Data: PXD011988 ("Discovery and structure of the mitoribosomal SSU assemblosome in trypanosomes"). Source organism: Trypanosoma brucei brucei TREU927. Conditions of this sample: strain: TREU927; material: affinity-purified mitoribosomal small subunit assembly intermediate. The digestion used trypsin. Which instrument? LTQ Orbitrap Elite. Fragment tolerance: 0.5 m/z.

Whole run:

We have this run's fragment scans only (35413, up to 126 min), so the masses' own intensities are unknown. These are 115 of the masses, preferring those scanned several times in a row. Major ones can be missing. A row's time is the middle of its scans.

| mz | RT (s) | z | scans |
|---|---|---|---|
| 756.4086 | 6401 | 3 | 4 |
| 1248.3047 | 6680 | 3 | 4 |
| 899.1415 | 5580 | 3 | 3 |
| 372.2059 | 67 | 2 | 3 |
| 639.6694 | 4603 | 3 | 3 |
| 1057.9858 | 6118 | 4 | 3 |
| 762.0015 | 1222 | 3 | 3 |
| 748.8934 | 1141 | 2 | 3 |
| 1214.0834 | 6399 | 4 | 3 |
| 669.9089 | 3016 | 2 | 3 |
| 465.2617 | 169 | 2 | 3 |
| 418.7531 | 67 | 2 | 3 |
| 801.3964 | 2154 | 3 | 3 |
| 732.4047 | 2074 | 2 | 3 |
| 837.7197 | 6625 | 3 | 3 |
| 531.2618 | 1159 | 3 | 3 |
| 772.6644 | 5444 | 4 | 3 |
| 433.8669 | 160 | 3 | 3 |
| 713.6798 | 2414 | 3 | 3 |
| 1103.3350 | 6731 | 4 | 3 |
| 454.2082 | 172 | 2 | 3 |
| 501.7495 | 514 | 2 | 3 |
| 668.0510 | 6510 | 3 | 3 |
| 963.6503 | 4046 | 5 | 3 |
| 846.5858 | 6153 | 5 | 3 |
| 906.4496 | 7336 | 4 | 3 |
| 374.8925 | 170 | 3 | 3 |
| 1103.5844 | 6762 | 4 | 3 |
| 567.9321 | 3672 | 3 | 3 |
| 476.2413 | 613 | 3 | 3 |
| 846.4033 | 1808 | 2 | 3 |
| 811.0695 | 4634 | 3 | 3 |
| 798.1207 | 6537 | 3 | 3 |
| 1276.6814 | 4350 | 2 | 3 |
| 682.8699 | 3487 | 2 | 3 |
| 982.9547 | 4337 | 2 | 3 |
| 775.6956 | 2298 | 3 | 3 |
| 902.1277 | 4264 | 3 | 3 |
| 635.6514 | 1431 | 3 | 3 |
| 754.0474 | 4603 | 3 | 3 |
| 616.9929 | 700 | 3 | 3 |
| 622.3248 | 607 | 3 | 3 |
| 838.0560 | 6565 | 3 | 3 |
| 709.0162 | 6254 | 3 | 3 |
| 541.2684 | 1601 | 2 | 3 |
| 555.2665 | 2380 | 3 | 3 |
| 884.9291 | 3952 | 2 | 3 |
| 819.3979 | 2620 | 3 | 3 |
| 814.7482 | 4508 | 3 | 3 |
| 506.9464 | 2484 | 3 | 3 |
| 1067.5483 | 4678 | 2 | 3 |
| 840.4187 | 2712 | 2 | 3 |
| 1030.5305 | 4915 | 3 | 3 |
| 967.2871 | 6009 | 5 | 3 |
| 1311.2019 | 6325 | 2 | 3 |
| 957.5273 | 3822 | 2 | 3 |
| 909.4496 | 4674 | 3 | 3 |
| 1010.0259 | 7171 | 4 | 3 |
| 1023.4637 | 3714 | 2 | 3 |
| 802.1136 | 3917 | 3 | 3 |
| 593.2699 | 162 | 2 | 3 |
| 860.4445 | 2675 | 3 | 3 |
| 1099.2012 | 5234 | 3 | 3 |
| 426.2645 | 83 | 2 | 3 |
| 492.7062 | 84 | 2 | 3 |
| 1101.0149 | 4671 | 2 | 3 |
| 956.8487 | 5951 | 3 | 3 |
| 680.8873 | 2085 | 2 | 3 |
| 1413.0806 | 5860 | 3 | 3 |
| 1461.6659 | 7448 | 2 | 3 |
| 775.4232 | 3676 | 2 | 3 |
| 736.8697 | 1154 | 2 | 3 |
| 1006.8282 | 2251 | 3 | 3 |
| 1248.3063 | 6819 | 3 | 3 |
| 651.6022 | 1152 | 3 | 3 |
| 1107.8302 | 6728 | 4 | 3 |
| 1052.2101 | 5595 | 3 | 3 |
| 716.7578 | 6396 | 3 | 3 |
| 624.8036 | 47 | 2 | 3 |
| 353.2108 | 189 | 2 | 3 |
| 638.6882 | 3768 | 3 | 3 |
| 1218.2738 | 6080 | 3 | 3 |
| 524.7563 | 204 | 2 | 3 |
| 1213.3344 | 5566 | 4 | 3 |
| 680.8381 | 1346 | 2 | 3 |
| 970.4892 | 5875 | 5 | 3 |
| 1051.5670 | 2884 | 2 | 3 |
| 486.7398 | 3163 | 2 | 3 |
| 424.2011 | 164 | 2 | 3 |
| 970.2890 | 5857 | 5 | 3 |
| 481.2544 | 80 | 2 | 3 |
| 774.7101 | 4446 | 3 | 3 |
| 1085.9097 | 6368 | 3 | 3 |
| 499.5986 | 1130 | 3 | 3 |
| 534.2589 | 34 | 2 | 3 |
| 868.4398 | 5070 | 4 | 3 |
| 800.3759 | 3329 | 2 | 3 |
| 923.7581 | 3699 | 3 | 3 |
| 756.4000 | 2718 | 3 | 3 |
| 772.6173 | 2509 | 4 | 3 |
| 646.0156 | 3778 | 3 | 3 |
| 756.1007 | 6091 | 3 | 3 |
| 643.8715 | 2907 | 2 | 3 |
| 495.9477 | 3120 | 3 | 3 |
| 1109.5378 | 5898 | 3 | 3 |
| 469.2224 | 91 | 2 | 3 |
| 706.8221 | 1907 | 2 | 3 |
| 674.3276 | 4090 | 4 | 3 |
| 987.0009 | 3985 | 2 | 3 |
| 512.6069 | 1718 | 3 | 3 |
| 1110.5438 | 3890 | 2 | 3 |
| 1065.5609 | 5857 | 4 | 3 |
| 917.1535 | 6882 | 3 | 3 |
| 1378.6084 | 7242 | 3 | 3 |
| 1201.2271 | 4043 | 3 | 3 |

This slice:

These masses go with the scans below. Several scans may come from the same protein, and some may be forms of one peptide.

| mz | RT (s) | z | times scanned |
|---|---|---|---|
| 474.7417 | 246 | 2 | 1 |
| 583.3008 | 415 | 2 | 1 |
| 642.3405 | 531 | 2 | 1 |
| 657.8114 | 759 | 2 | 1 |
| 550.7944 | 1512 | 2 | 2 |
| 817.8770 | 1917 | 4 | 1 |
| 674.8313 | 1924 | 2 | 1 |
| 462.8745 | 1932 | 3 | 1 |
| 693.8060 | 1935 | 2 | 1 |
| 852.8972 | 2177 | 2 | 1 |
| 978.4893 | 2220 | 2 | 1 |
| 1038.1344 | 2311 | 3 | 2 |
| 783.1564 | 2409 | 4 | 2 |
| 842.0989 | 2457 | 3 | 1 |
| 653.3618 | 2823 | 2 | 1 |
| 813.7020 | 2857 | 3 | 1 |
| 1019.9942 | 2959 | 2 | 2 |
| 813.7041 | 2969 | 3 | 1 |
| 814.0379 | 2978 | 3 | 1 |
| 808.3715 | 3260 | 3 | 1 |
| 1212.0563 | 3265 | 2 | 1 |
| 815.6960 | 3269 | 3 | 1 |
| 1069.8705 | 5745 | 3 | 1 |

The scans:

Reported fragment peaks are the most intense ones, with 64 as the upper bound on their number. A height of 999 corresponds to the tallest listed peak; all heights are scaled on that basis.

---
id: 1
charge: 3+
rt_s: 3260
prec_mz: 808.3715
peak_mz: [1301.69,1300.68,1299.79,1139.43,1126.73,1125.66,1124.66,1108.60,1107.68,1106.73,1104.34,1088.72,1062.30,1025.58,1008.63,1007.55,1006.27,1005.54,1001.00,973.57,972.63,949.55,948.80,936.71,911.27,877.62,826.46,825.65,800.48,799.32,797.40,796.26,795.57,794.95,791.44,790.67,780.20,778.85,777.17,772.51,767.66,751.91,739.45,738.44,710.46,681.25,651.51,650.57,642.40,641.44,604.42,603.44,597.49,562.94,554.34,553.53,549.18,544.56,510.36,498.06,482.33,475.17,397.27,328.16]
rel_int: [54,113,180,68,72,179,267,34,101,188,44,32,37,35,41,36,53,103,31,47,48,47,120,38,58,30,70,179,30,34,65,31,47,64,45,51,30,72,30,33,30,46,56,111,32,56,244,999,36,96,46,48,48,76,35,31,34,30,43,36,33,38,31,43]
Proposed peptide: EATLIDNHMVPDDFSGGAFMQK, probability 90%
Protein: 3-hydroxyacyl-CoA dehydrogenase C-terminal domain-containing protein (Tb10.70.3190, Q38BJ2)
Peak assignments: 397.27 = b4-H2O | 510.36 = b5-H2O | 641.44 = y12-H2O²⁺ | 650.57 = y12²⁺ | 738.44 = y7 | 825.65 = y8 or y15-NH3²⁺ | 948.80 = y17²⁺ | 972.63 = y9 | 1007.55 = b9-H2O | 1025.58 = b9 | 1106.73 = b10-H2O | 1107.68 = b10-H2O+i | 1124.66 = b10 | 1125.66 = b10+i | 1299.79 = y12 | 1300.68 = y12+i

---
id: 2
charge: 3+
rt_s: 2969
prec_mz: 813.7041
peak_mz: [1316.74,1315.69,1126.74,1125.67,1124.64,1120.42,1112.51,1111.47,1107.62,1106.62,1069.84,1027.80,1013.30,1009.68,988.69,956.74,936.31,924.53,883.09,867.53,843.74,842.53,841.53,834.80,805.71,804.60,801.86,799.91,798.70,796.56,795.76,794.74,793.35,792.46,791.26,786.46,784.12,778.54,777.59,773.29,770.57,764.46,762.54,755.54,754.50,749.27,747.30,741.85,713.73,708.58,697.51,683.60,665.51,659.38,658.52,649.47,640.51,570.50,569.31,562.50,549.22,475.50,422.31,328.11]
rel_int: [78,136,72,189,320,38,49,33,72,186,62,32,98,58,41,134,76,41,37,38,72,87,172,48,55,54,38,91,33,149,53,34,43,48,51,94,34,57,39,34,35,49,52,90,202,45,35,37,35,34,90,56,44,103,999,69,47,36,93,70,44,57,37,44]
Against scan 1, this peptide measures about 16.00 Da heavier. The peaks in common include that scan's b10. Moved by the same mass, divided by the ion's charge: scan 1's y7 to 754.50, y9 to 988.69, y12 to 1315.69, y12²⁺ to 658.52, y17²⁺ to 956.74.
Proposed peptide: EATLIDNHMVPDDFSGGAFM[Oxidation]QK, probability 99%
Protein: 3-hydroxyacyl-CoA dehydrogenase C-terminal domain-containing protein (Tb10.70.3190, Q38BJ2)
Peak assignments: 422.31 = y3 | 569.31 = y4 | 570.50 = y4+i | 640.51 = y5 | 658.52 = y12²⁺ | 697.51 = y6 | 754.50 = y7 | 755.54 = y7+i | 799.91 = b14²⁺ | 841.53 = y8 | 842.53 = y8+i | 956.74 = y17²⁺ | 988.69 = y9 | 1009.68 = b19²⁺ | 1013.30 = y18²⁺ | 1069.84 = y19²⁺ | 1106.62 = b10-H2O | 1124.64 = b10 | 1125.67 = b10+i | 1315.69 = y12 | 1316.74 = y12+i

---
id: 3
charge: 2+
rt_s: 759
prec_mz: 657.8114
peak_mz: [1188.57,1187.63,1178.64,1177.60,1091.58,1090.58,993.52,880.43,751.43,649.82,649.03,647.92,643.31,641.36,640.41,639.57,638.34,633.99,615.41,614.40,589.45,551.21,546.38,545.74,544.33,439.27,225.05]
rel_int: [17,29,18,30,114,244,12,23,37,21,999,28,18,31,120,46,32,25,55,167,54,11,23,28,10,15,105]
Proposed peptide: HSPLELSC[Carbamidomethyl]SER, probability 99%
Protein: 3-hydroxyacyl-CoA dehydrogenase C-terminal domain-containing protein (Tb10.70.3190, Q38BJ2)
Peak assignments: 225.05 = b2 | 545.74 = y9²⁺ | 546.38 = b5-H2O | 551.21 = y4 | 589.45 = y10²⁺ | 638.34 = y5 | 649.03 = precursor-H2O²⁺ | 751.43 = y6 | 880.43 = y7 | 1090.58 = y9 | 1091.58 = y9+i | 1177.60 = y10 | 1178.64 = y10+i

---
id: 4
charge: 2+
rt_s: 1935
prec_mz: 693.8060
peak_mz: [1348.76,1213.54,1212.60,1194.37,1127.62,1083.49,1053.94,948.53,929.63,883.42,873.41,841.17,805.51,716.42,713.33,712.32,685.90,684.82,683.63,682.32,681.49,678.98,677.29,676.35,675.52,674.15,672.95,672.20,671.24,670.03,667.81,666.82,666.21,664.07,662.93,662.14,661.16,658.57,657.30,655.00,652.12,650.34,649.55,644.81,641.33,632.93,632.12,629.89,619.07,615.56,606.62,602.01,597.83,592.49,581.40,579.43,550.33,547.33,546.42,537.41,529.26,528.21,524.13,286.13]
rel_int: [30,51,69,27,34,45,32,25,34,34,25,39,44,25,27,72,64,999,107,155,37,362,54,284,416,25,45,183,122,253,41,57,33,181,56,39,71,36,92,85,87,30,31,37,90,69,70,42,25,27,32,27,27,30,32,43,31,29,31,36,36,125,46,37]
Proposed peptide: SSALSLDEEIER, carrying a calcium ion in place of two protons (+37.947 Da) at an undetermined site, probability 90%
Protein: 3-hydroxyacyl-CoA dehydrogenase C-terminal domain-containing protein (Tb10.70.3190, Q38BJ2)
Peak assignments: 286.13 = y2-H2O | 528.21 = y4-H2O | 546.42 = y4 | 641.33 = y11-H2O²⁺ | 657.30 = y5-H2O | 675.52 = y5 | 684.82 = precursor-H2O²⁺ | 712.32 = b7 | 713.33 = b7+i | 1083.49 = b10

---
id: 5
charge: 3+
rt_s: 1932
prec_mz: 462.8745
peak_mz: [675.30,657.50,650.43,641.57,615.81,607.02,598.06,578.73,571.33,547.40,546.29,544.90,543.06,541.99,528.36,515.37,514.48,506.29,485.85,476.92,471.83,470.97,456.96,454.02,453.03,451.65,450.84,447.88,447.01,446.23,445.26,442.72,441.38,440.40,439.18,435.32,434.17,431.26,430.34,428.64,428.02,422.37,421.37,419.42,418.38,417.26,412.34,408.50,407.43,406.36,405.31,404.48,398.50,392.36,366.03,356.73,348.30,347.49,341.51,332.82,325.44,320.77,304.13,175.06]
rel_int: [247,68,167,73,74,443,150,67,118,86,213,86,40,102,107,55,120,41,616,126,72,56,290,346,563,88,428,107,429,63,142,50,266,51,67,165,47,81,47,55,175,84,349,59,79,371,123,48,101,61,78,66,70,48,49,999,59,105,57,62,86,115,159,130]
Proposed peptide: SSALSLDEEIER + a calcium ion in place of two protons (+37.947 Da) (site open), probability 90%
Protein: 3-hydroxyacyl-CoA dehydrogenase C-terminal domain-containing protein (Tb10.70.3190, Q38BJ2)
Peak assignments: 175.06 = y1 or b2 | 304.13 = y2 | 356.73 = b7²⁺ | 412.34 = b8-H2O²⁺ | 417.26 = y3 | 418.38 = y3+i | 421.37 = b8²⁺ | 456.96 = precursor-H2O³⁺ | 485.85 = b9²⁺ | 546.29 = y4 | 547.40 = y4+i | 571.33 = y9²⁺ | 607.02 = y10²⁺ or b11²⁺ | 650.43 = y11²⁺ | 675.30 = y5

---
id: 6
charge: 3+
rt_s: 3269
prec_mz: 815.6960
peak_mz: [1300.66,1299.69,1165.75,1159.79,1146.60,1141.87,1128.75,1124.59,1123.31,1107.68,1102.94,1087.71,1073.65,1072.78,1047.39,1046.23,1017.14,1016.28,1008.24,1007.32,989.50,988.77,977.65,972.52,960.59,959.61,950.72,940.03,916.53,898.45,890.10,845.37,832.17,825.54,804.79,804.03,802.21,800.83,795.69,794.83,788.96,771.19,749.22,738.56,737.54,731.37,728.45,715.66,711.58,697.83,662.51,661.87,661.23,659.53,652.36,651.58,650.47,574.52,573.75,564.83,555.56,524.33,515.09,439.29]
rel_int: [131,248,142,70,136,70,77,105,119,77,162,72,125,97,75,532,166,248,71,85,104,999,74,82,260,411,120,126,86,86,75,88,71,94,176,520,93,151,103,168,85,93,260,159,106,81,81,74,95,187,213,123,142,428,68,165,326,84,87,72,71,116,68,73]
Relative to scan 1, this peptide measures about 21.97 Da heavier. The peaks in common include that scan's y7, y9, y12 and y12²⁺. Shifted by that mass, divided by the ion's charge: that scan's b10 to 1146.60, y17²⁺ to 959.61.
Proposed peptide: EATLIDNHMVPDDFSGGAFMQK with a sodium ion in place of a proton (+21.982 Da); the site is not settled, probability 90%
Protein: 3-hydroxyacyl-CoA dehydrogenase C-terminal domain-containing protein (Tb10.70.3190, Q38BJ2)
Peak assignments: 524.33 = b9²⁺ | 650.47 = y12²⁺ | 715.66 = y19³⁺ | 728.45 = b13-H2O²⁺ | 737.54 = b13²⁺ | 738.56 = y7 | 749.22 = y20³⁺ | 825.54 = y8 | 898.45 = b8-H2O | 916.53 = b8 | 959.61 = y17²⁺ | 972.52 = y9 | 1016.28 = y18²⁺ | 1072.78 = y19²⁺ | 1087.71 = y10 | 1123.31 = y20²⁺ | 1128.75 = b10-H2O | 1146.60 = b10 | 1299.69 = y12 | 1300.66 = y12+i

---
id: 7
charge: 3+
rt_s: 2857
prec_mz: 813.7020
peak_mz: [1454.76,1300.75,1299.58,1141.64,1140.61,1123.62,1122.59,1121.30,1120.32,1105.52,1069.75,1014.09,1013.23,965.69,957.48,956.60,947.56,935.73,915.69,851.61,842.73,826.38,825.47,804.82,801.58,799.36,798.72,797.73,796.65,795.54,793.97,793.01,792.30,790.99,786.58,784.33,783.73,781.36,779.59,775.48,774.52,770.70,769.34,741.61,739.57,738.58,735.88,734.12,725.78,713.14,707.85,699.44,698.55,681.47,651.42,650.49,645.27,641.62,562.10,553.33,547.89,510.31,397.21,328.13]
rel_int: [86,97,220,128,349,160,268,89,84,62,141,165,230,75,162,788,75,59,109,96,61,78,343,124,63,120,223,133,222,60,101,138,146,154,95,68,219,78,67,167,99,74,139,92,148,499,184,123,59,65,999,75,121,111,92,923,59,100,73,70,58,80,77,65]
Same precursor as scan 2, but 2 min earlier. A modification may sit on another residue here, which would move the fragments between the two sites. Shared peaks include scan 2's y17²⁺, y18²⁺ and y19²⁺.
Proposed peptide: EATLIDNHM[Oxidation]VPDDFSGGAFMQK, probability 98%
Protein: 3-hydroxyacyl-CoA dehydrogenase C-terminal domain-containing protein (Tb10.70.3190, Q38BJ2)
Peak assignments: 397.21 = b4-H2O | 510.31 = b5-H2O | 553.33 = y4 | 650.49 = y12²⁺ | 681.47 = y6 | 738.58 = y7 | 739.57 = y7+i | 825.47 = y8 | 826.38 = y8+i | 851.61 = b15²⁺ | 947.56 = y17-H2O²⁺ | 956.60 = y17²⁺ | 1013.23 = y18²⁺ | 1069.75 = y19²⁺ | 1120.32 = y20²⁺ | 1122.59 = b10-H2O | 1123.62 = b10-H2O+i | 1140.61 = b10 | 1141.64 = b10+i | 1299.58 = y12 | 1300.75 = y12+i

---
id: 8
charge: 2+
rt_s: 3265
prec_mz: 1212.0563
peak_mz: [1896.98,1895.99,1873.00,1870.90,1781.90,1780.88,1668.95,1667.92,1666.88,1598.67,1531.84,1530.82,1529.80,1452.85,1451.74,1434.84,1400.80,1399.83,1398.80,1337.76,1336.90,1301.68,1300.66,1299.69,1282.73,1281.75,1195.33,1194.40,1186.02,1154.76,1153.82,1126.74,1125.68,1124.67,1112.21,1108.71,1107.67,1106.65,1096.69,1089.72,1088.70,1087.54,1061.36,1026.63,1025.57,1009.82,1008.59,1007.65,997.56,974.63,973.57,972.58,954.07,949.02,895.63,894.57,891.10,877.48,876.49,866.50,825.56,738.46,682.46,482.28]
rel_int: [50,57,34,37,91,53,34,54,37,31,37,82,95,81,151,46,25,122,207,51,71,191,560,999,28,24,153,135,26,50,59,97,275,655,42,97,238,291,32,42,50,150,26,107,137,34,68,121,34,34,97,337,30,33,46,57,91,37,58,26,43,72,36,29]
Same neutral mass as scan 1, in a different charge state and at about the same time. The peaks in common include scan 1's b9, b10, y7, y9 and y12.
Proposed peptide: EATLIDNHMVPDDFSGGAFMQK, probability 99%
Protein: 3-hydroxyacyl-CoA dehydrogenase C-terminal domain-containing protein (Tb10.70.3190, Q38BJ2)
Peak assignments: 738.46 = y7 | 825.56 = y8 | 866.50 = a8 | 876.49 = b8-H2O | 891.10 = y16²⁺ | 894.57 = b8 | 972.58 = y9 | 973.57 = y9+i | 997.56 = a9 | 1007.65 = b9-H2O | 1025.57 = b9 | 1026.63 = b9+i | 1087.54 = y10 | 1088.70 = y10+i | 1096.69 = a10 | 1106.65 = b10-H2O | 1112.21 = y20²⁺ | 1124.67 = b10 | 1125.68 = b10+i | 1281.75 = y12-H2O | 1282.73 = y12-NH3 | 1299.69 = y12 | 1300.66 = y12+i | 1398.80 = y13 | 1399.83 = y13+i | 1434.84 = b13-NH3 | 1451.74 = b13 | 1452.85 = b13+i | 1529.80 = y14 | 1530.82 = y14+i | 1666.88 = y15 | 1667.92 = b15-H2O | 1780.88 = y16 | 1781.90 = b17-H2O | 1870.90 = b18 | 1895.99 = y17 | 1896.98 = y17+i

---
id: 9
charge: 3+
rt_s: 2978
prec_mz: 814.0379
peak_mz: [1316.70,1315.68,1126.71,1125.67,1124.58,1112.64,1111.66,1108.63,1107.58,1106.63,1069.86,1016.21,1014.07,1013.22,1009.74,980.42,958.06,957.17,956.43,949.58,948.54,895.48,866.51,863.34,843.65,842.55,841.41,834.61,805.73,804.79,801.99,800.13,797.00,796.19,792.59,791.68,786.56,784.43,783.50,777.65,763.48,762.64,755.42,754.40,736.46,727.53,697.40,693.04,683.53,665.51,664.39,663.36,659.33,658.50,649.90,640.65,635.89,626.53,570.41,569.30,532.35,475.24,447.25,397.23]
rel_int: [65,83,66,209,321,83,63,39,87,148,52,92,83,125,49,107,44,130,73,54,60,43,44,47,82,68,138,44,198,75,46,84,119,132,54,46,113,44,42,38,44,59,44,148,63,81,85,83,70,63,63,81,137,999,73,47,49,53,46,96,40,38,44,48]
Proposed peptide: EATLIDNHMVPDDFSGGAFM[Oxidation]QK as its M+1 isotope, probability 95%
Protein: 3-hydroxyacyl-CoA dehydrogenase C-terminal domain-containing protein (Tb10.70.3190, Q38BJ2)
Peak assignments: 397.23 = b4-H2O | 569.30 = y4 | 570.41 = y4+i | 658.50 = y12²⁺ | 697.40 = y6 | 736.46 = y7-H2O | 754.40 = y7 | 755.42 = y7+i | 800.13 = b14²⁺ | 841.41 = y8 | 842.55 = y8+i | 843.65 = b15²⁺ | 866.51 = a8 | 956.43 = y17²⁺ | 1013.22 = y18²⁺ | 1106.63 = b10-H2O | 1124.58 = b10 | 1125.67 = b10+i | 1315.68 = y12 | 1316.70 = y12+i

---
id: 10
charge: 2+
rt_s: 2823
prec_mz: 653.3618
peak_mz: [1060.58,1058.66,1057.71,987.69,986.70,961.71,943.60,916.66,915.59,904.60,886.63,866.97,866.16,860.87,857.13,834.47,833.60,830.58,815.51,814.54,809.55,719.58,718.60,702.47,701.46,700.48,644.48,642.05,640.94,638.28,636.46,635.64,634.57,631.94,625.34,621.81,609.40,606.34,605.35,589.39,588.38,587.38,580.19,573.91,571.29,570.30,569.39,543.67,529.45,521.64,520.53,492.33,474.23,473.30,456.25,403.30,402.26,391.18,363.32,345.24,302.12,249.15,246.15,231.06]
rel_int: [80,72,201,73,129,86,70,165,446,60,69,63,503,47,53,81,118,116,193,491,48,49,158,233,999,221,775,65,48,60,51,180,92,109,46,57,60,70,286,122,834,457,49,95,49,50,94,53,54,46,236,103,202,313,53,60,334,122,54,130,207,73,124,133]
Proposed peptide: FTAATLLDAGVAR, probability 99%
Protein: 3-hydroxyacyl-CoA dehydrogenase C-terminal domain-containing protein (Tb10.70.3190, Q38BJ2)
Peak assignments: 246.15 = y2 | 249.15 = b2 | 302.12 = b3-H2O | 345.24 = y3 | 363.32 = a4 | 391.18 = b4 | 402.26 = y4 | 403.30 = y4+i | 456.25 = y5-NH3 | 473.30 = y5 | 492.33 = b5 | 520.53 = y11-H2O²⁺ | 529.45 = y11²⁺ | 587.38 = b6-H2O | 588.38 = y6 | 589.39 = y6+i | 605.35 = b6 | 606.34 = b6+i | 644.48 = precursor-H2O²⁺ | 700.48 = b7-H2O | 701.46 = y7 | 702.47 = y7+i | 718.60 = b7 | 719.58 = b7+i | 814.54 = y8 | 833.60 = b8 | 834.47 = b8+i | 886.63 = b9-H2O | 904.60 = b9 | 915.59 = y9 | 916.66 = y9+i | 943.60 = b10-H2O | 986.70 = y10 | 987.69 = y10+i | 1057.71 = y11 | 1058.66 = y11+i | 1060.58 = b11

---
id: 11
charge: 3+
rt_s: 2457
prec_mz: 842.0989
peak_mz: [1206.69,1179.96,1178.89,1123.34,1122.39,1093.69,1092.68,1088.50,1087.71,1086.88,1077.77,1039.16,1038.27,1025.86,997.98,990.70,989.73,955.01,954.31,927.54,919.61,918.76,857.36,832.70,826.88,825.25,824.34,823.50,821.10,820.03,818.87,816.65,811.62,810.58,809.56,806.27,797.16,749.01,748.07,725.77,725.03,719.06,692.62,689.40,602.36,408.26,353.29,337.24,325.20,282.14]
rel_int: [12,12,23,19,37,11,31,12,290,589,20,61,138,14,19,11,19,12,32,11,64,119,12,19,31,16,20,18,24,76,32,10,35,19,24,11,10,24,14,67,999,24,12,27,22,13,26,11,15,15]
Proposed peptide: APLAPPAAPSMPSDFVASSKPVSGSR, probability 90%
Protein: 3-hydroxyacyl-CoA dehydrogenase C-terminal domain-containing protein (Tb10.70.3190, Q38BJ2)
Peak assignments: 353.29 = b4 | 602.36 = y6 | 689.40 = b8 | 725.03 = y22³⁺ | 725.77 = b15²⁺ | 826.88 = y16²⁺ | 918.76 = y18²⁺ | 954.31 = y19²⁺ | 1038.27 = y21²⁺ | 1077.77 = y22-H2O²⁺ | 1086.88 = y22²⁺ | 1122.39 = y23²⁺ | 1178.89 = y24²⁺

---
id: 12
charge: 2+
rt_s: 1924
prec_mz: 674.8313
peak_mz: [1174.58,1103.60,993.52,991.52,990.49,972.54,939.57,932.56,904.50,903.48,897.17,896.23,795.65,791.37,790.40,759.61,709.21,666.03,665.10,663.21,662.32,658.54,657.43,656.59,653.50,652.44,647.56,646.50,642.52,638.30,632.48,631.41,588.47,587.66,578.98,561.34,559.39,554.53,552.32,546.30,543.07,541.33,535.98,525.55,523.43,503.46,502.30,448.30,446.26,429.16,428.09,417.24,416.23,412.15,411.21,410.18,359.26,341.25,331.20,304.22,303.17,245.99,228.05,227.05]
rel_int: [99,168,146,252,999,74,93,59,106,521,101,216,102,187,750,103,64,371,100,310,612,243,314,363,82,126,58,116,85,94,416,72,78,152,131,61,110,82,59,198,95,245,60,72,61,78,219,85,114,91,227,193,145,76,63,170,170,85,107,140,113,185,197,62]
Compared with scan 5, the neutral mass is about 37.95 Da lighter. Recurring here: scan 5's y2, y3 and y4. Shifted by that mass, divided by the ion's charge: scan 5's y9²⁺ to 552.32, y11²⁺ to 631.41.
Proposed peptide: SSALSLDEEIER, probability 99%
Protein: 3-hydroxyacyl-CoA dehydrogenase C-terminal domain-containing protein (Tb10.70.3190, Q38BJ2)
Peak assignments: 228.05 = b3-H2O | 245.99 = b3 | 304.22 = y2 | 331.20 = a4 | 341.25 = b4-H2O | 359.26 = b4 | 417.24 = y3 | 446.26 = b5 | 541.33 = b6-H2O | 546.30 = y4 | 552.32 = y9²⁺ | 559.39 = b6 | 631.41 = y11²⁺ | 666.03 = precursor-H2O²⁺ | 790.40 = y6 | 791.37 = y6+i | 903.48 = y7 | 904.50 = y7+i | 932.56 = b9 | 972.54 = y8-H2O | 990.49 = y8 | 991.52 = y8+i | 1103.60 = y9 | 1174.58 = y10 or b11

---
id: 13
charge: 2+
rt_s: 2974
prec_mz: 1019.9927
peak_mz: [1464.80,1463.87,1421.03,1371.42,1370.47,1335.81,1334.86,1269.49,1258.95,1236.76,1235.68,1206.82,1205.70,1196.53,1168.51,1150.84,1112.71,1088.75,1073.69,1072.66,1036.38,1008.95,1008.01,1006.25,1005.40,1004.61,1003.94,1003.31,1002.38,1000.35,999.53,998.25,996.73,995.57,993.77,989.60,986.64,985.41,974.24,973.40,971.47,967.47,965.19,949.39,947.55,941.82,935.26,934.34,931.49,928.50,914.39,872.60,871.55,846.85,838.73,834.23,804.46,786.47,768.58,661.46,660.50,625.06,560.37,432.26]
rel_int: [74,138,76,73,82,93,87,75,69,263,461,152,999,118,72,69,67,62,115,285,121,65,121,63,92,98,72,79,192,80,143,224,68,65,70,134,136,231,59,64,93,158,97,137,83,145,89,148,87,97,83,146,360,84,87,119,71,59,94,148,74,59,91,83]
Proposed peptide: STGGSSVEVYSNPITQAWR, probability 99%
Protein: 3-hydroxyacyl-CoA dehydrogenase C-terminal domain-containing protein (Tb10.70.3190, Q38BJ2)
Peak assignments: 432.26 = y3 | 560.37 = y4 | 661.46 = y5 | 786.47 = b9-H2O | 804.46 = b9 | 871.55 = y7 | 872.60 = y7+i | 967.47 = b10 | 1072.66 = y9 | 1073.69 = y9+i | 1168.51 = b12 | 1235.68 = y10 | 1236.76 = y10+i | 1334.86 = y11 | 1463.87 = y12 | 1464.80 = y12+i

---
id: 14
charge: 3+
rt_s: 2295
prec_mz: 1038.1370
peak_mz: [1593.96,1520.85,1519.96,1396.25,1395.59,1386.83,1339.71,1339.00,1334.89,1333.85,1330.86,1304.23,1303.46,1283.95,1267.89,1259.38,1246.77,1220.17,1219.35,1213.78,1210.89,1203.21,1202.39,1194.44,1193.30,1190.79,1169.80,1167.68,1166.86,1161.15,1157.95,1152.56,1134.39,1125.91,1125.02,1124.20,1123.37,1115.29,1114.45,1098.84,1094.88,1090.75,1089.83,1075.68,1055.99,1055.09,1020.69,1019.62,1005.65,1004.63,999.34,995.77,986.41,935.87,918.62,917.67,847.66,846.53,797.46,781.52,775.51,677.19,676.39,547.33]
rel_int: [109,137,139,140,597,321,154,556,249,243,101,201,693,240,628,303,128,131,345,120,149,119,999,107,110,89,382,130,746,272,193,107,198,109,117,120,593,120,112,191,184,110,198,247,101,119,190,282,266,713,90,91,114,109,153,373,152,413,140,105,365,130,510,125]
Proposed peptide: YC[Carbamidomethyl]LAAMASGGC[Carbamidomethyl]THNVGESGNASAAVETGTLR, probability 99%
Protein: 3-hydroxyacyl-CoA dehydrogenase C-terminal domain-containing protein (Tb10.70.3190, Q38BJ2)
Peak assignments: 547.33 = y5 | 676.39 = y6 | 775.51 = y7 | 781.52 = b7 | 797.46 = b15²⁺ | 846.53 = y8 | 847.66 = y8+i | 917.67 = y9 | 918.62 = y9+i | 935.87 = y19²⁺ | 986.41 = y20²⁺ | 1004.63 = y10 | 1005.65 = y10+i | 1019.62 = b20²⁺ | 1055.09 = b21²⁺ | 1075.68 = y11 | 1094.88 = y22²⁺ | 1098.84 = b22²⁺ | 1123.37 = y23²⁺ | 1134.39 = b23²⁺ | 1166.86 = y24²⁺ | 1169.80 = b24²⁺ | 1193.30 = y25-H2O²⁺ | 1202.39 = y25²⁺ | 1219.35 = b25²⁺ | 1246.77 = y13 | 1267.89 = y26²⁺ | 1283.95 = b26²⁺ | 1303.46 = y27²⁺ | 1333.85 = y14 | 1339.00 = y28²⁺ | 1395.59 = y29²⁺ | 1519.96 = y16 | 1520.85 = y16+i

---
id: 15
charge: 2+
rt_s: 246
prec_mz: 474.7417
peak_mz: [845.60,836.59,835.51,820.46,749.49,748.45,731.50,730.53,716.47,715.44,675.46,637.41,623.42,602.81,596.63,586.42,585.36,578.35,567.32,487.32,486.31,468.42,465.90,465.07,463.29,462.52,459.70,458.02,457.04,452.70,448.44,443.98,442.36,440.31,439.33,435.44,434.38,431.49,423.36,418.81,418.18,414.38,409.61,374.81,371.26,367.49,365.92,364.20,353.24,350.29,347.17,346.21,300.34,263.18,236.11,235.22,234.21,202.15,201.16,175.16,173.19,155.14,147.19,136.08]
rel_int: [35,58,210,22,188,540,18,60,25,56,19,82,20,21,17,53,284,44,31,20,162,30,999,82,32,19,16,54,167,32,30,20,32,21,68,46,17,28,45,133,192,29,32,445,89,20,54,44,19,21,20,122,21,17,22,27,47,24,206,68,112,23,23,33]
Proposed peptide: LSYVDHSK, probability 99%
Protein: 3-hydroxyacyl-CoA dehydrogenase C-terminal domain-containing protein (Tb10.70.3190, Q38BJ2)
Peak assignments: 136.08 = immonium Y | 147.19 = y1 | 173.19 = a2 | 201.16 = b2 | 234.21 = y2 | 346.21 = b3-H2O | 364.20 = b3 | 371.26 = y3 | 374.81 = y6²⁺ | 418.18 = y7²⁺ | 463.29 = b4 | 465.90 = precursor-H2O²⁺ | 486.31 = y4 | 487.32 = y4+i | 567.32 = y5-H2O | 578.35 = b5 | 585.36 = y5 | 586.42 = y5+i | 715.44 = b6 | 716.47 = b6+i | 748.45 = y6 | 749.49 = y6+i | 835.51 = y7 | 836.59 = y7+i

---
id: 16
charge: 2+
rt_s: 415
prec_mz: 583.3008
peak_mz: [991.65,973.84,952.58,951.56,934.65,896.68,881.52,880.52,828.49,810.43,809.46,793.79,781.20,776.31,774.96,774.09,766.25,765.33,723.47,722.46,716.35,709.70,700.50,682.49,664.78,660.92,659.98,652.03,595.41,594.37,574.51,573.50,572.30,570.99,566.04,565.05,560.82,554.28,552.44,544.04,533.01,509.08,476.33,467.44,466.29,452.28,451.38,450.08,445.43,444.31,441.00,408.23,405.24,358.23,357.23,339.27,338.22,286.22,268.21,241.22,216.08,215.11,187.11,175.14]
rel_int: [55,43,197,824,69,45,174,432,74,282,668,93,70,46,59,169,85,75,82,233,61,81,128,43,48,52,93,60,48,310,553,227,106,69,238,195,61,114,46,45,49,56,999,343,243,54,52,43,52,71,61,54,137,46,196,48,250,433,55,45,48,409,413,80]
Proposed peptide: TLAASQQQYR, probability 99%
Protein: 3-hydroxyacyl-CoA dehydrogenase C-terminal domain-containing protein (Tb10.70.3190, Q38BJ2)
Peak assignments: 175.14 = y1 | 187.11 = a2 | 215.11 = b2 | 268.21 = b3-H2O | 286.22 = b3 | 338.22 = y2 | 357.23 = b4 | 358.23 = b4+i | 405.24 = y6²⁺ | 444.31 = b5 | 466.29 = y3 | 467.44 = y8-H2O²⁺ | 476.33 = y8²⁺ | 533.01 = y9²⁺ | 554.28 = b6-H2O | 572.30 = b6 | 574.51 = precursor-H2O²⁺ | 594.37 = y4 | 595.41 = y4+i | 682.49 = b7-H2O | 700.50 = b7 | 722.46 = y5 | 723.47 = y5+i | 809.46 = y6 | 828.49 = b8 | 880.52 = y7 | 881.52 = y7+i | 951.56 = y8 | 952.58 = y8+i | 991.65 = b9

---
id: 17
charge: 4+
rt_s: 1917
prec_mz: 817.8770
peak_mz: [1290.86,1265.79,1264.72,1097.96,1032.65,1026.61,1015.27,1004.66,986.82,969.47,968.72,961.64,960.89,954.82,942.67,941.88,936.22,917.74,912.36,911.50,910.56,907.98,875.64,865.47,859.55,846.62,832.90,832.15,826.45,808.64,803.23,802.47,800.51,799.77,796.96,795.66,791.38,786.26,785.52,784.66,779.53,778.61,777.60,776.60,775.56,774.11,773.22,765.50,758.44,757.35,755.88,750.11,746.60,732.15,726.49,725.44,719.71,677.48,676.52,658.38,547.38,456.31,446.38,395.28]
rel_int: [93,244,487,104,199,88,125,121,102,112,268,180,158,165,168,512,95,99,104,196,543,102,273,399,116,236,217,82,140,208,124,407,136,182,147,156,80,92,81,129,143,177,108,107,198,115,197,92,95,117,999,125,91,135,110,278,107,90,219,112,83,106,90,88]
Relative to scan 14, the neutral mass is about 156.09 Da heavier. Shared peaks include that scan's y5, y6, y7, y8, y9 and y10. Shifted by that mass, divided by the ion's charge: scan 14's b15²⁺ to 875.64 (b16²⁺ here), b20²⁺ to 1097.96 (b21²⁺ here).
Proposed peptide: RYC[Carbamidomethyl]LAAMASGGC[Carbamidomethyl]THNVGESGNASAAVETGTLR, probability 90%
Protein: 3-hydroxyacyl-CoA dehydrogenase C-terminal domain-containing protein (Tb10.70.3190, Q38BJ2)
Peak assignments: 446.38 = y4 | 547.38 = y5 | 676.52 = y6 | 677.48 = y6+i | 732.15 = y15²⁺ or b21³⁺ | 755.88 = b22³⁺ | 775.56 = y7 | 776.60 = y7+i | 846.62 = y8 | 865.47 = b26³⁺ | 875.64 = b16²⁺ | 917.74 = y9 | 941.88 = b28³⁺ | 968.72 = b18²⁺ | 1004.66 = y10 | 1097.96 = b21²⁺

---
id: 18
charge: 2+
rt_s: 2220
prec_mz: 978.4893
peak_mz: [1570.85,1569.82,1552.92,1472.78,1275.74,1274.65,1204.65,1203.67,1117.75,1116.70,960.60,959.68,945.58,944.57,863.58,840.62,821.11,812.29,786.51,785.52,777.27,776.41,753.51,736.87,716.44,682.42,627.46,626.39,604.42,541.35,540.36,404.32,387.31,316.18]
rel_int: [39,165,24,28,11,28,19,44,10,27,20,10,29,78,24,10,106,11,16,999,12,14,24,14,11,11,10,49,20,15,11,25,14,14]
Proposed peptide: TTIAPPTASGDPQDTVWAK, probability 99%
Protein: 3-hydroxyacyl-CoA dehydrogenase C-terminal domain-containing protein (Tb10.70.3190, Q38BJ2)
Peak assignments: 404.32 = y3 | 604.42 = y5 | 682.42 = b7 | 753.51 = b8 | 785.52 = y15²⁺ | 821.11 = y16²⁺ | 840.62 = b9 | 944.57 = y8 | 945.58 = y8+i | 1116.70 = y10 | 1117.75 = y10+i | 1203.67 = y11 | 1204.65 = y11+i | 1274.65 = y12 | 1275.74 = y12+i | 1472.78 = y14 | 1552.92 = b16 | 1569.82 = y15 | 1570.85 = y15+i

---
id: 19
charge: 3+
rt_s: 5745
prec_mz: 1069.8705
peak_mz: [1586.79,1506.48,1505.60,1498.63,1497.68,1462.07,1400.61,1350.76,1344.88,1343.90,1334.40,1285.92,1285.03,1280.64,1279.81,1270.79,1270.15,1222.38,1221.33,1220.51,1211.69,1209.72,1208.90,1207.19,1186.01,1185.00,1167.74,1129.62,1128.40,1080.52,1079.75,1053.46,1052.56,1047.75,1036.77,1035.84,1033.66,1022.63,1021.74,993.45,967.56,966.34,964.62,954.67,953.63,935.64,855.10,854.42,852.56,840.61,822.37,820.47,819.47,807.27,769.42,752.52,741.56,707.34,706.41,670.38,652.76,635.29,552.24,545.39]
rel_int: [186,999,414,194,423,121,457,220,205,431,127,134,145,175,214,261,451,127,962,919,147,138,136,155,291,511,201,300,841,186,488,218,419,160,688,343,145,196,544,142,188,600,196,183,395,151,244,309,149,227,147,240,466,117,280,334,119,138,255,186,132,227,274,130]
Proposed peptide: TPPLNFVAIVNGGSLDDFAAELFLAC[Carbamidomethyl]HYR, probability 99%
Protein: 3-hydroxyacyl-CoA dehydrogenase C-terminal domain-containing protein (Tb10.70.3190, Q38BJ2)
Peak assignments: 635.29 = y4 | 670.38 = b6 | 706.41 = y5 | 707.34 = y5+i | 752.52 = y20³⁺ | 769.42 = b7 | 819.47 = y6 | 820.47 = y6+i | 822.37 = b8-H2O | 840.61 = b8 | 953.63 = b9 | 954.67 = b9+i | 964.62 = y16²⁺ | 966.34 = y7 | 993.45 = y17²⁺ | 1021.74 = y18²⁺ | 1052.56 = b10 | 1053.46 = b10+i | 1079.75 = y8 | 1128.40 = y20²⁺ | 1185.00 = y21²⁺ | 1220.51 = y22²⁺ | 1279.81 = y10 | 1350.76 = y11 | 1400.61 = y25²⁺ | 1497.68 = y12 | 1498.63 = y12+i | 1505.60 = y27²⁺

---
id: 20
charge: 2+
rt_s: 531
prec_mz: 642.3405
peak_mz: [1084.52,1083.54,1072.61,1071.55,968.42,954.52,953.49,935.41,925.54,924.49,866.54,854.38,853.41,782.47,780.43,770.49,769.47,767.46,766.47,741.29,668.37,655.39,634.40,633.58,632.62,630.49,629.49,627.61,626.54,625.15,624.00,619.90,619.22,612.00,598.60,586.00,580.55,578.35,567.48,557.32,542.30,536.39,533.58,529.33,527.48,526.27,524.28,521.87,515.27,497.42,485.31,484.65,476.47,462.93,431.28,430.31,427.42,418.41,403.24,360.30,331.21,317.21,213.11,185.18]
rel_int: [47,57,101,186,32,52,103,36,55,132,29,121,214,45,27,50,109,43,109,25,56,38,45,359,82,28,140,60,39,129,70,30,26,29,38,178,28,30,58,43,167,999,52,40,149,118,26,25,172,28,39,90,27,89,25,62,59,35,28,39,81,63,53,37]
Proposed peptide: IVFASHNPSPSK, probability 99%
Protein: 3-hydroxyacyl-CoA dehydrogenase C-terminal domain-containing protein (Tb10.70.3190, Q38BJ2)
Peak assignments: 185.18 = a2 | 213.11 = b2 | 331.21 = y3 | 360.30 = b3 | 403.24 = a4 | 431.28 = b4 | 462.93 = y9²⁺ | 515.27 = y5 | 527.48 = y10-H2O²⁺ | 536.39 = y10²⁺ | 586.00 = y11²⁺ | 629.49 = y6 | 630.49 = y6+i | 633.58 = precursor-H2O²⁺ | 655.39 = b6 | 766.47 = y7 | 767.46 = y7+i | 769.47 = b7 | 770.49 = b7+i | 853.41 = y8 | 854.38 = y8+i | 866.54 = b8 | 924.49 = y9 | 935.41 = b9-H2O | 953.49 = b9 | 954.52 = b9+i | 1071.55 = y10 | 1072.61 = y10+i

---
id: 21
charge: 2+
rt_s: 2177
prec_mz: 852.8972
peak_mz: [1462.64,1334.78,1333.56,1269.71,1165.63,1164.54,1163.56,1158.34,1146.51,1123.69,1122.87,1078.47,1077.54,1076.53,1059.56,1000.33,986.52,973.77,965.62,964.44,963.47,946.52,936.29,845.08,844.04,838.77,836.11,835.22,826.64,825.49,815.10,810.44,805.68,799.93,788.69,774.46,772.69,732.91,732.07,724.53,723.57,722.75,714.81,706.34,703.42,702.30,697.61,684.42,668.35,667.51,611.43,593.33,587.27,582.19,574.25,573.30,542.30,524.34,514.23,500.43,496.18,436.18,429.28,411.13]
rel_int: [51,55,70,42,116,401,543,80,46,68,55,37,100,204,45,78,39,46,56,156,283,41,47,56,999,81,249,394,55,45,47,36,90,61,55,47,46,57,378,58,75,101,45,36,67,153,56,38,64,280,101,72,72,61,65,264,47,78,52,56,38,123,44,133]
Proposed peptide: EIEGLSLNFEHC[Carbamidomethyl]EK, probability 99%
Protein: 3-hydroxyacyl-CoA dehydrogenase C-terminal domain-containing protein (Tb10.70.3190, Q38BJ2)
Peak assignments: 411.13 = b4-H2O | 429.28 = b4 | 436.18 = y3 | 514.23 = a5 | 524.34 = b5-H2O | 542.30 = b5 | 573.30 = y4 | 574.25 = y4+i | 611.43 = b6-H2O | 667.51 = y11²⁺ | 702.30 = y5 | 703.42 = y5+i | 732.07 = y12²⁺ | 844.04 = precursor-H2O²⁺ | 963.47 = y7 | 964.44 = y7+i | 986.52 = b9-NH3 | 1059.56 = y8-NH3 | 1076.53 = y8 | 1077.54 = y8+i | 1146.51 = y9-NH3 | 1163.56 = y9 | 1164.54 = y9+i | 1269.71 = b11 | 1333.56 = y11 | 1462.64 = y12

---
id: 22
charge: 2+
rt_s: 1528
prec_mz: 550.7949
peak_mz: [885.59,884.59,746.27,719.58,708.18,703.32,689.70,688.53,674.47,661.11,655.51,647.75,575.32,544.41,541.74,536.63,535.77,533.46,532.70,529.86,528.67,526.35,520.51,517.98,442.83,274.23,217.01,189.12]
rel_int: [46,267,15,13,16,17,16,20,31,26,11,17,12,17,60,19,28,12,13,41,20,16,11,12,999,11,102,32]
Proposed peptide: SEPIVELADK, probability 90%
Protein: 3-hydroxyacyl-CoA dehydrogenase C-terminal domain-containing protein (Tb10.70.3190, Q38BJ2)
Peak assignments: 189.12 = a2 | 217.01 = b2 | 442.83 = y8²⁺ | 526.35 = b5 | 541.74 = precursor-H2O²⁺ | 674.47 = y6 | 884.59 = y8 | 885.59 = y8+i

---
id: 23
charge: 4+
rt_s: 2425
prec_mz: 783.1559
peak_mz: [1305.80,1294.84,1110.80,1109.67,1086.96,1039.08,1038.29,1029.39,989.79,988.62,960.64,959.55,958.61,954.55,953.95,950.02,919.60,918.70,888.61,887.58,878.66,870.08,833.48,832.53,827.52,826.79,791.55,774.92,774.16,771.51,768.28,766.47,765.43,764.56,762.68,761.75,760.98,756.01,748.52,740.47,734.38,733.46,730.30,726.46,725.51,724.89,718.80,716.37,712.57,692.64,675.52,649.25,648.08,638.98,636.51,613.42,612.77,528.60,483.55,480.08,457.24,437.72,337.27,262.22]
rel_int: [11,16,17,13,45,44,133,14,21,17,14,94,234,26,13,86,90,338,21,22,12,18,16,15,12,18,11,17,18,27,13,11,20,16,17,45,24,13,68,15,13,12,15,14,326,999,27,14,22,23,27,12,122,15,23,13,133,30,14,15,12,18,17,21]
Relative to scan 11, the neutral mass is about 605.32 Da heavier. The peaks in common include scan 11's y18²⁺, y21²⁺, y22²⁺ and y22³⁺. Shifted by that mass: scan 11's b4 to 958.61 (b10 here).
Proposed peptide: APDPPKAPLAPPAAPSMPSDFVASSKPVSGSR, probability 90%
Protein: 3-hydroxyacyl-CoA dehydrogenase C-terminal domain-containing protein (Tb10.70.3190, Q38BJ2)
Peak assignments: 262.22 = y2 | 528.60 = b11²⁺ | 612.77 = y18³⁺ or b13²⁺ | 636.51 = y19³⁺ | 648.08 = b14²⁺ | 692.64 = y21³⁺ | 724.89 = y22³⁺ | 748.52 = y23³⁺ | 760.98 = y15²⁺ | 887.58 = b9 | 918.70 = y18²⁺ | 958.61 = b10 | 959.55 = b10+i | 989.79 = y20²⁺ | 1038.29 = y21²⁺ | 1086.96 = y22²⁺

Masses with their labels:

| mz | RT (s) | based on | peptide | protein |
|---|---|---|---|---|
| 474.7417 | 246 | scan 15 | LSYVDHSK | 3-hydroxyacyl-CoA dehydrogenase C-terminal domain-containing protein (Q38BJ2) |
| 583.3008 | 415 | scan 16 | TLAASQQQYR | 3-hydroxyacyl-CoA dehydrogenase C-terminal domain-containing protein (Q38BJ2) |
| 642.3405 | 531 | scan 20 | IVFASHNPSPSK | 3-hydroxyacyl-CoA dehydrogenase C-terminal domain-containing protein (Q38BJ2) |
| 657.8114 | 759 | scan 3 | HSPLELSC[Carbamidomethyl]SER | 3-hydroxyacyl-CoA dehydrogenase C-terminal domain-containing protein (Q38BJ2) |
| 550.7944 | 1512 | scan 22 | SEPIVELADK | 3-hydroxyacyl-CoA dehydrogenase C-terminal domain-containing protein (Q38BJ2) |
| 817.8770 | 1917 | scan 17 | RYC[Carbamidomethyl]LAAMASGGC[Carbamidomethyl]THNVGESGNASAAVETGTLR | 3-hydroxyacyl-CoA dehydrogenase C-terminal domain-containing protein (Q38BJ2) |
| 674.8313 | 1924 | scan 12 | SSALSLDEEIER | 3-hydroxyacyl-CoA dehydrogenase C-terminal domain-containing protein (Q38BJ2) |
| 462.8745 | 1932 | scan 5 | SSALSLDEEIER plus a calcium ion in place of two protons (+37.947 Da), site not determined | 3-hydroxyacyl-CoA dehydrogenase C-terminal domain-containing protein (Q38BJ2) |
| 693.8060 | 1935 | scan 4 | SSALSLDEEIER + a calcium ion in place of two protons (+37.947 Da) (site open) | 3-hydroxyacyl-CoA dehydrogenase C-terminal domain-containing protein (Q38BJ2) |
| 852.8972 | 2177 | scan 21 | EIEGLSLNFEHC[Carbamidomethyl]EK | 3-hydroxyacyl-CoA dehydrogenase C-terminal domain-containing protein (Q38BJ2) |
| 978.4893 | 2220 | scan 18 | TTIAPPTASGDPQDTVWAK | 3-hydroxyacyl-CoA dehydrogenase C-terminal domain-containing protein (Q38BJ2) |
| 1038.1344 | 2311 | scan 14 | YC[Carbamidomethyl]LAAMASGGC[Carbamidomethyl]THNVGESGNASAAVETGTLR | 3-hydroxyacyl-CoA dehydrogenase C-terminal domain-containing protein (Q38BJ2) |
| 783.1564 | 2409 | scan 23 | APDPPKAPLAPPAAPSMPSDFVASSKPVSGSR | 3-hydroxyacyl-CoA dehydrogenase C-terminal domain-containing protein (Q38BJ2) |
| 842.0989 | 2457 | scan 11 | APLAPPAAPSMPSDFVASSKPVSGSR | 3-hydroxyacyl-CoA dehydrogenase C-terminal domain-containing protein (Q38BJ2) |
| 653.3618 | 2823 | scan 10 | FTAATLLDAGVAR | 3-hydroxyacyl-CoA dehydrogenase C-terminal domain-containing protein (Q38BJ2) |
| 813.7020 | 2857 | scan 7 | EATLIDNHM[Oxidation]VPDDFSGGAFMQK | 3-hydroxyacyl-CoA dehydrogenase C-terminal domain-containing protein (Q38BJ2) |
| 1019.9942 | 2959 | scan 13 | STGGSSVEVYSNPITQAWR | 3-hydroxyacyl-CoA dehydrogenase C-terminal domain-containing protein (Q38BJ2) |
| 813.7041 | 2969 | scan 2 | EATLIDNHMVPDDFSGGAFM[Oxidation]QK | 3-hydroxyacyl-CoA dehydrogenase C-terminal domain-containing protein (Q38BJ2) |
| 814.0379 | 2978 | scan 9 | EATLIDNHMVPDDFSGGAFM[Oxidation]QK as its M+1 isotope | 3-hydroxyacyl-CoA dehydrogenase C-terminal domain-containing protein (Q38BJ2) |
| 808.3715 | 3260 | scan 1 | EATLIDNHMVPDDFSGGAFMQK | 3-hydroxyacyl-CoA dehydrogenase C-terminal domain-containing protein (Q38BJ2) |
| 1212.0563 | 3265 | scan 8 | EATLIDNHMVPDDFSGGAFMQK | 3-hydroxyacyl-CoA dehydrogenase C-terminal domain-containing protein (Q38BJ2) |
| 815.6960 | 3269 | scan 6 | EATLIDNHMVPDDFSGGAFMQK and a sodium ion in place of a proton (+21.982 Da), position not fixed by the fragments | 3-hydroxyacyl-CoA dehydrogenase C-terminal domain-containing protein (Q38BJ2) |
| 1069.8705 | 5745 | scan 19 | TPPLNFVAIVNGGSLDDFAAELFLAC[Carbamidomethyl]HYR | 3-hydroxyacyl-CoA dehydrogenase C-terminal domain-containing protein (Q38BJ2) |

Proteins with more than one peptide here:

- Scans 1, 2, 3, 4, 5, 6, 7, 8, 9, 10, 11, 12, 13, 14, 15, 16, 17, 18, 19, 20, 21, 22 and 23: 16 peptides of 3-hydroxyacyl-CoA dehydrogenase C-terminal domain-containing protein (Tb10.70.3190, Q38BJ2). These scans cover residues 252-263, 276-307, 312-342, 359-382, 392-413, 559-569, 586-614, 652-674, 688-695 and 732-782 of its 1183 residues.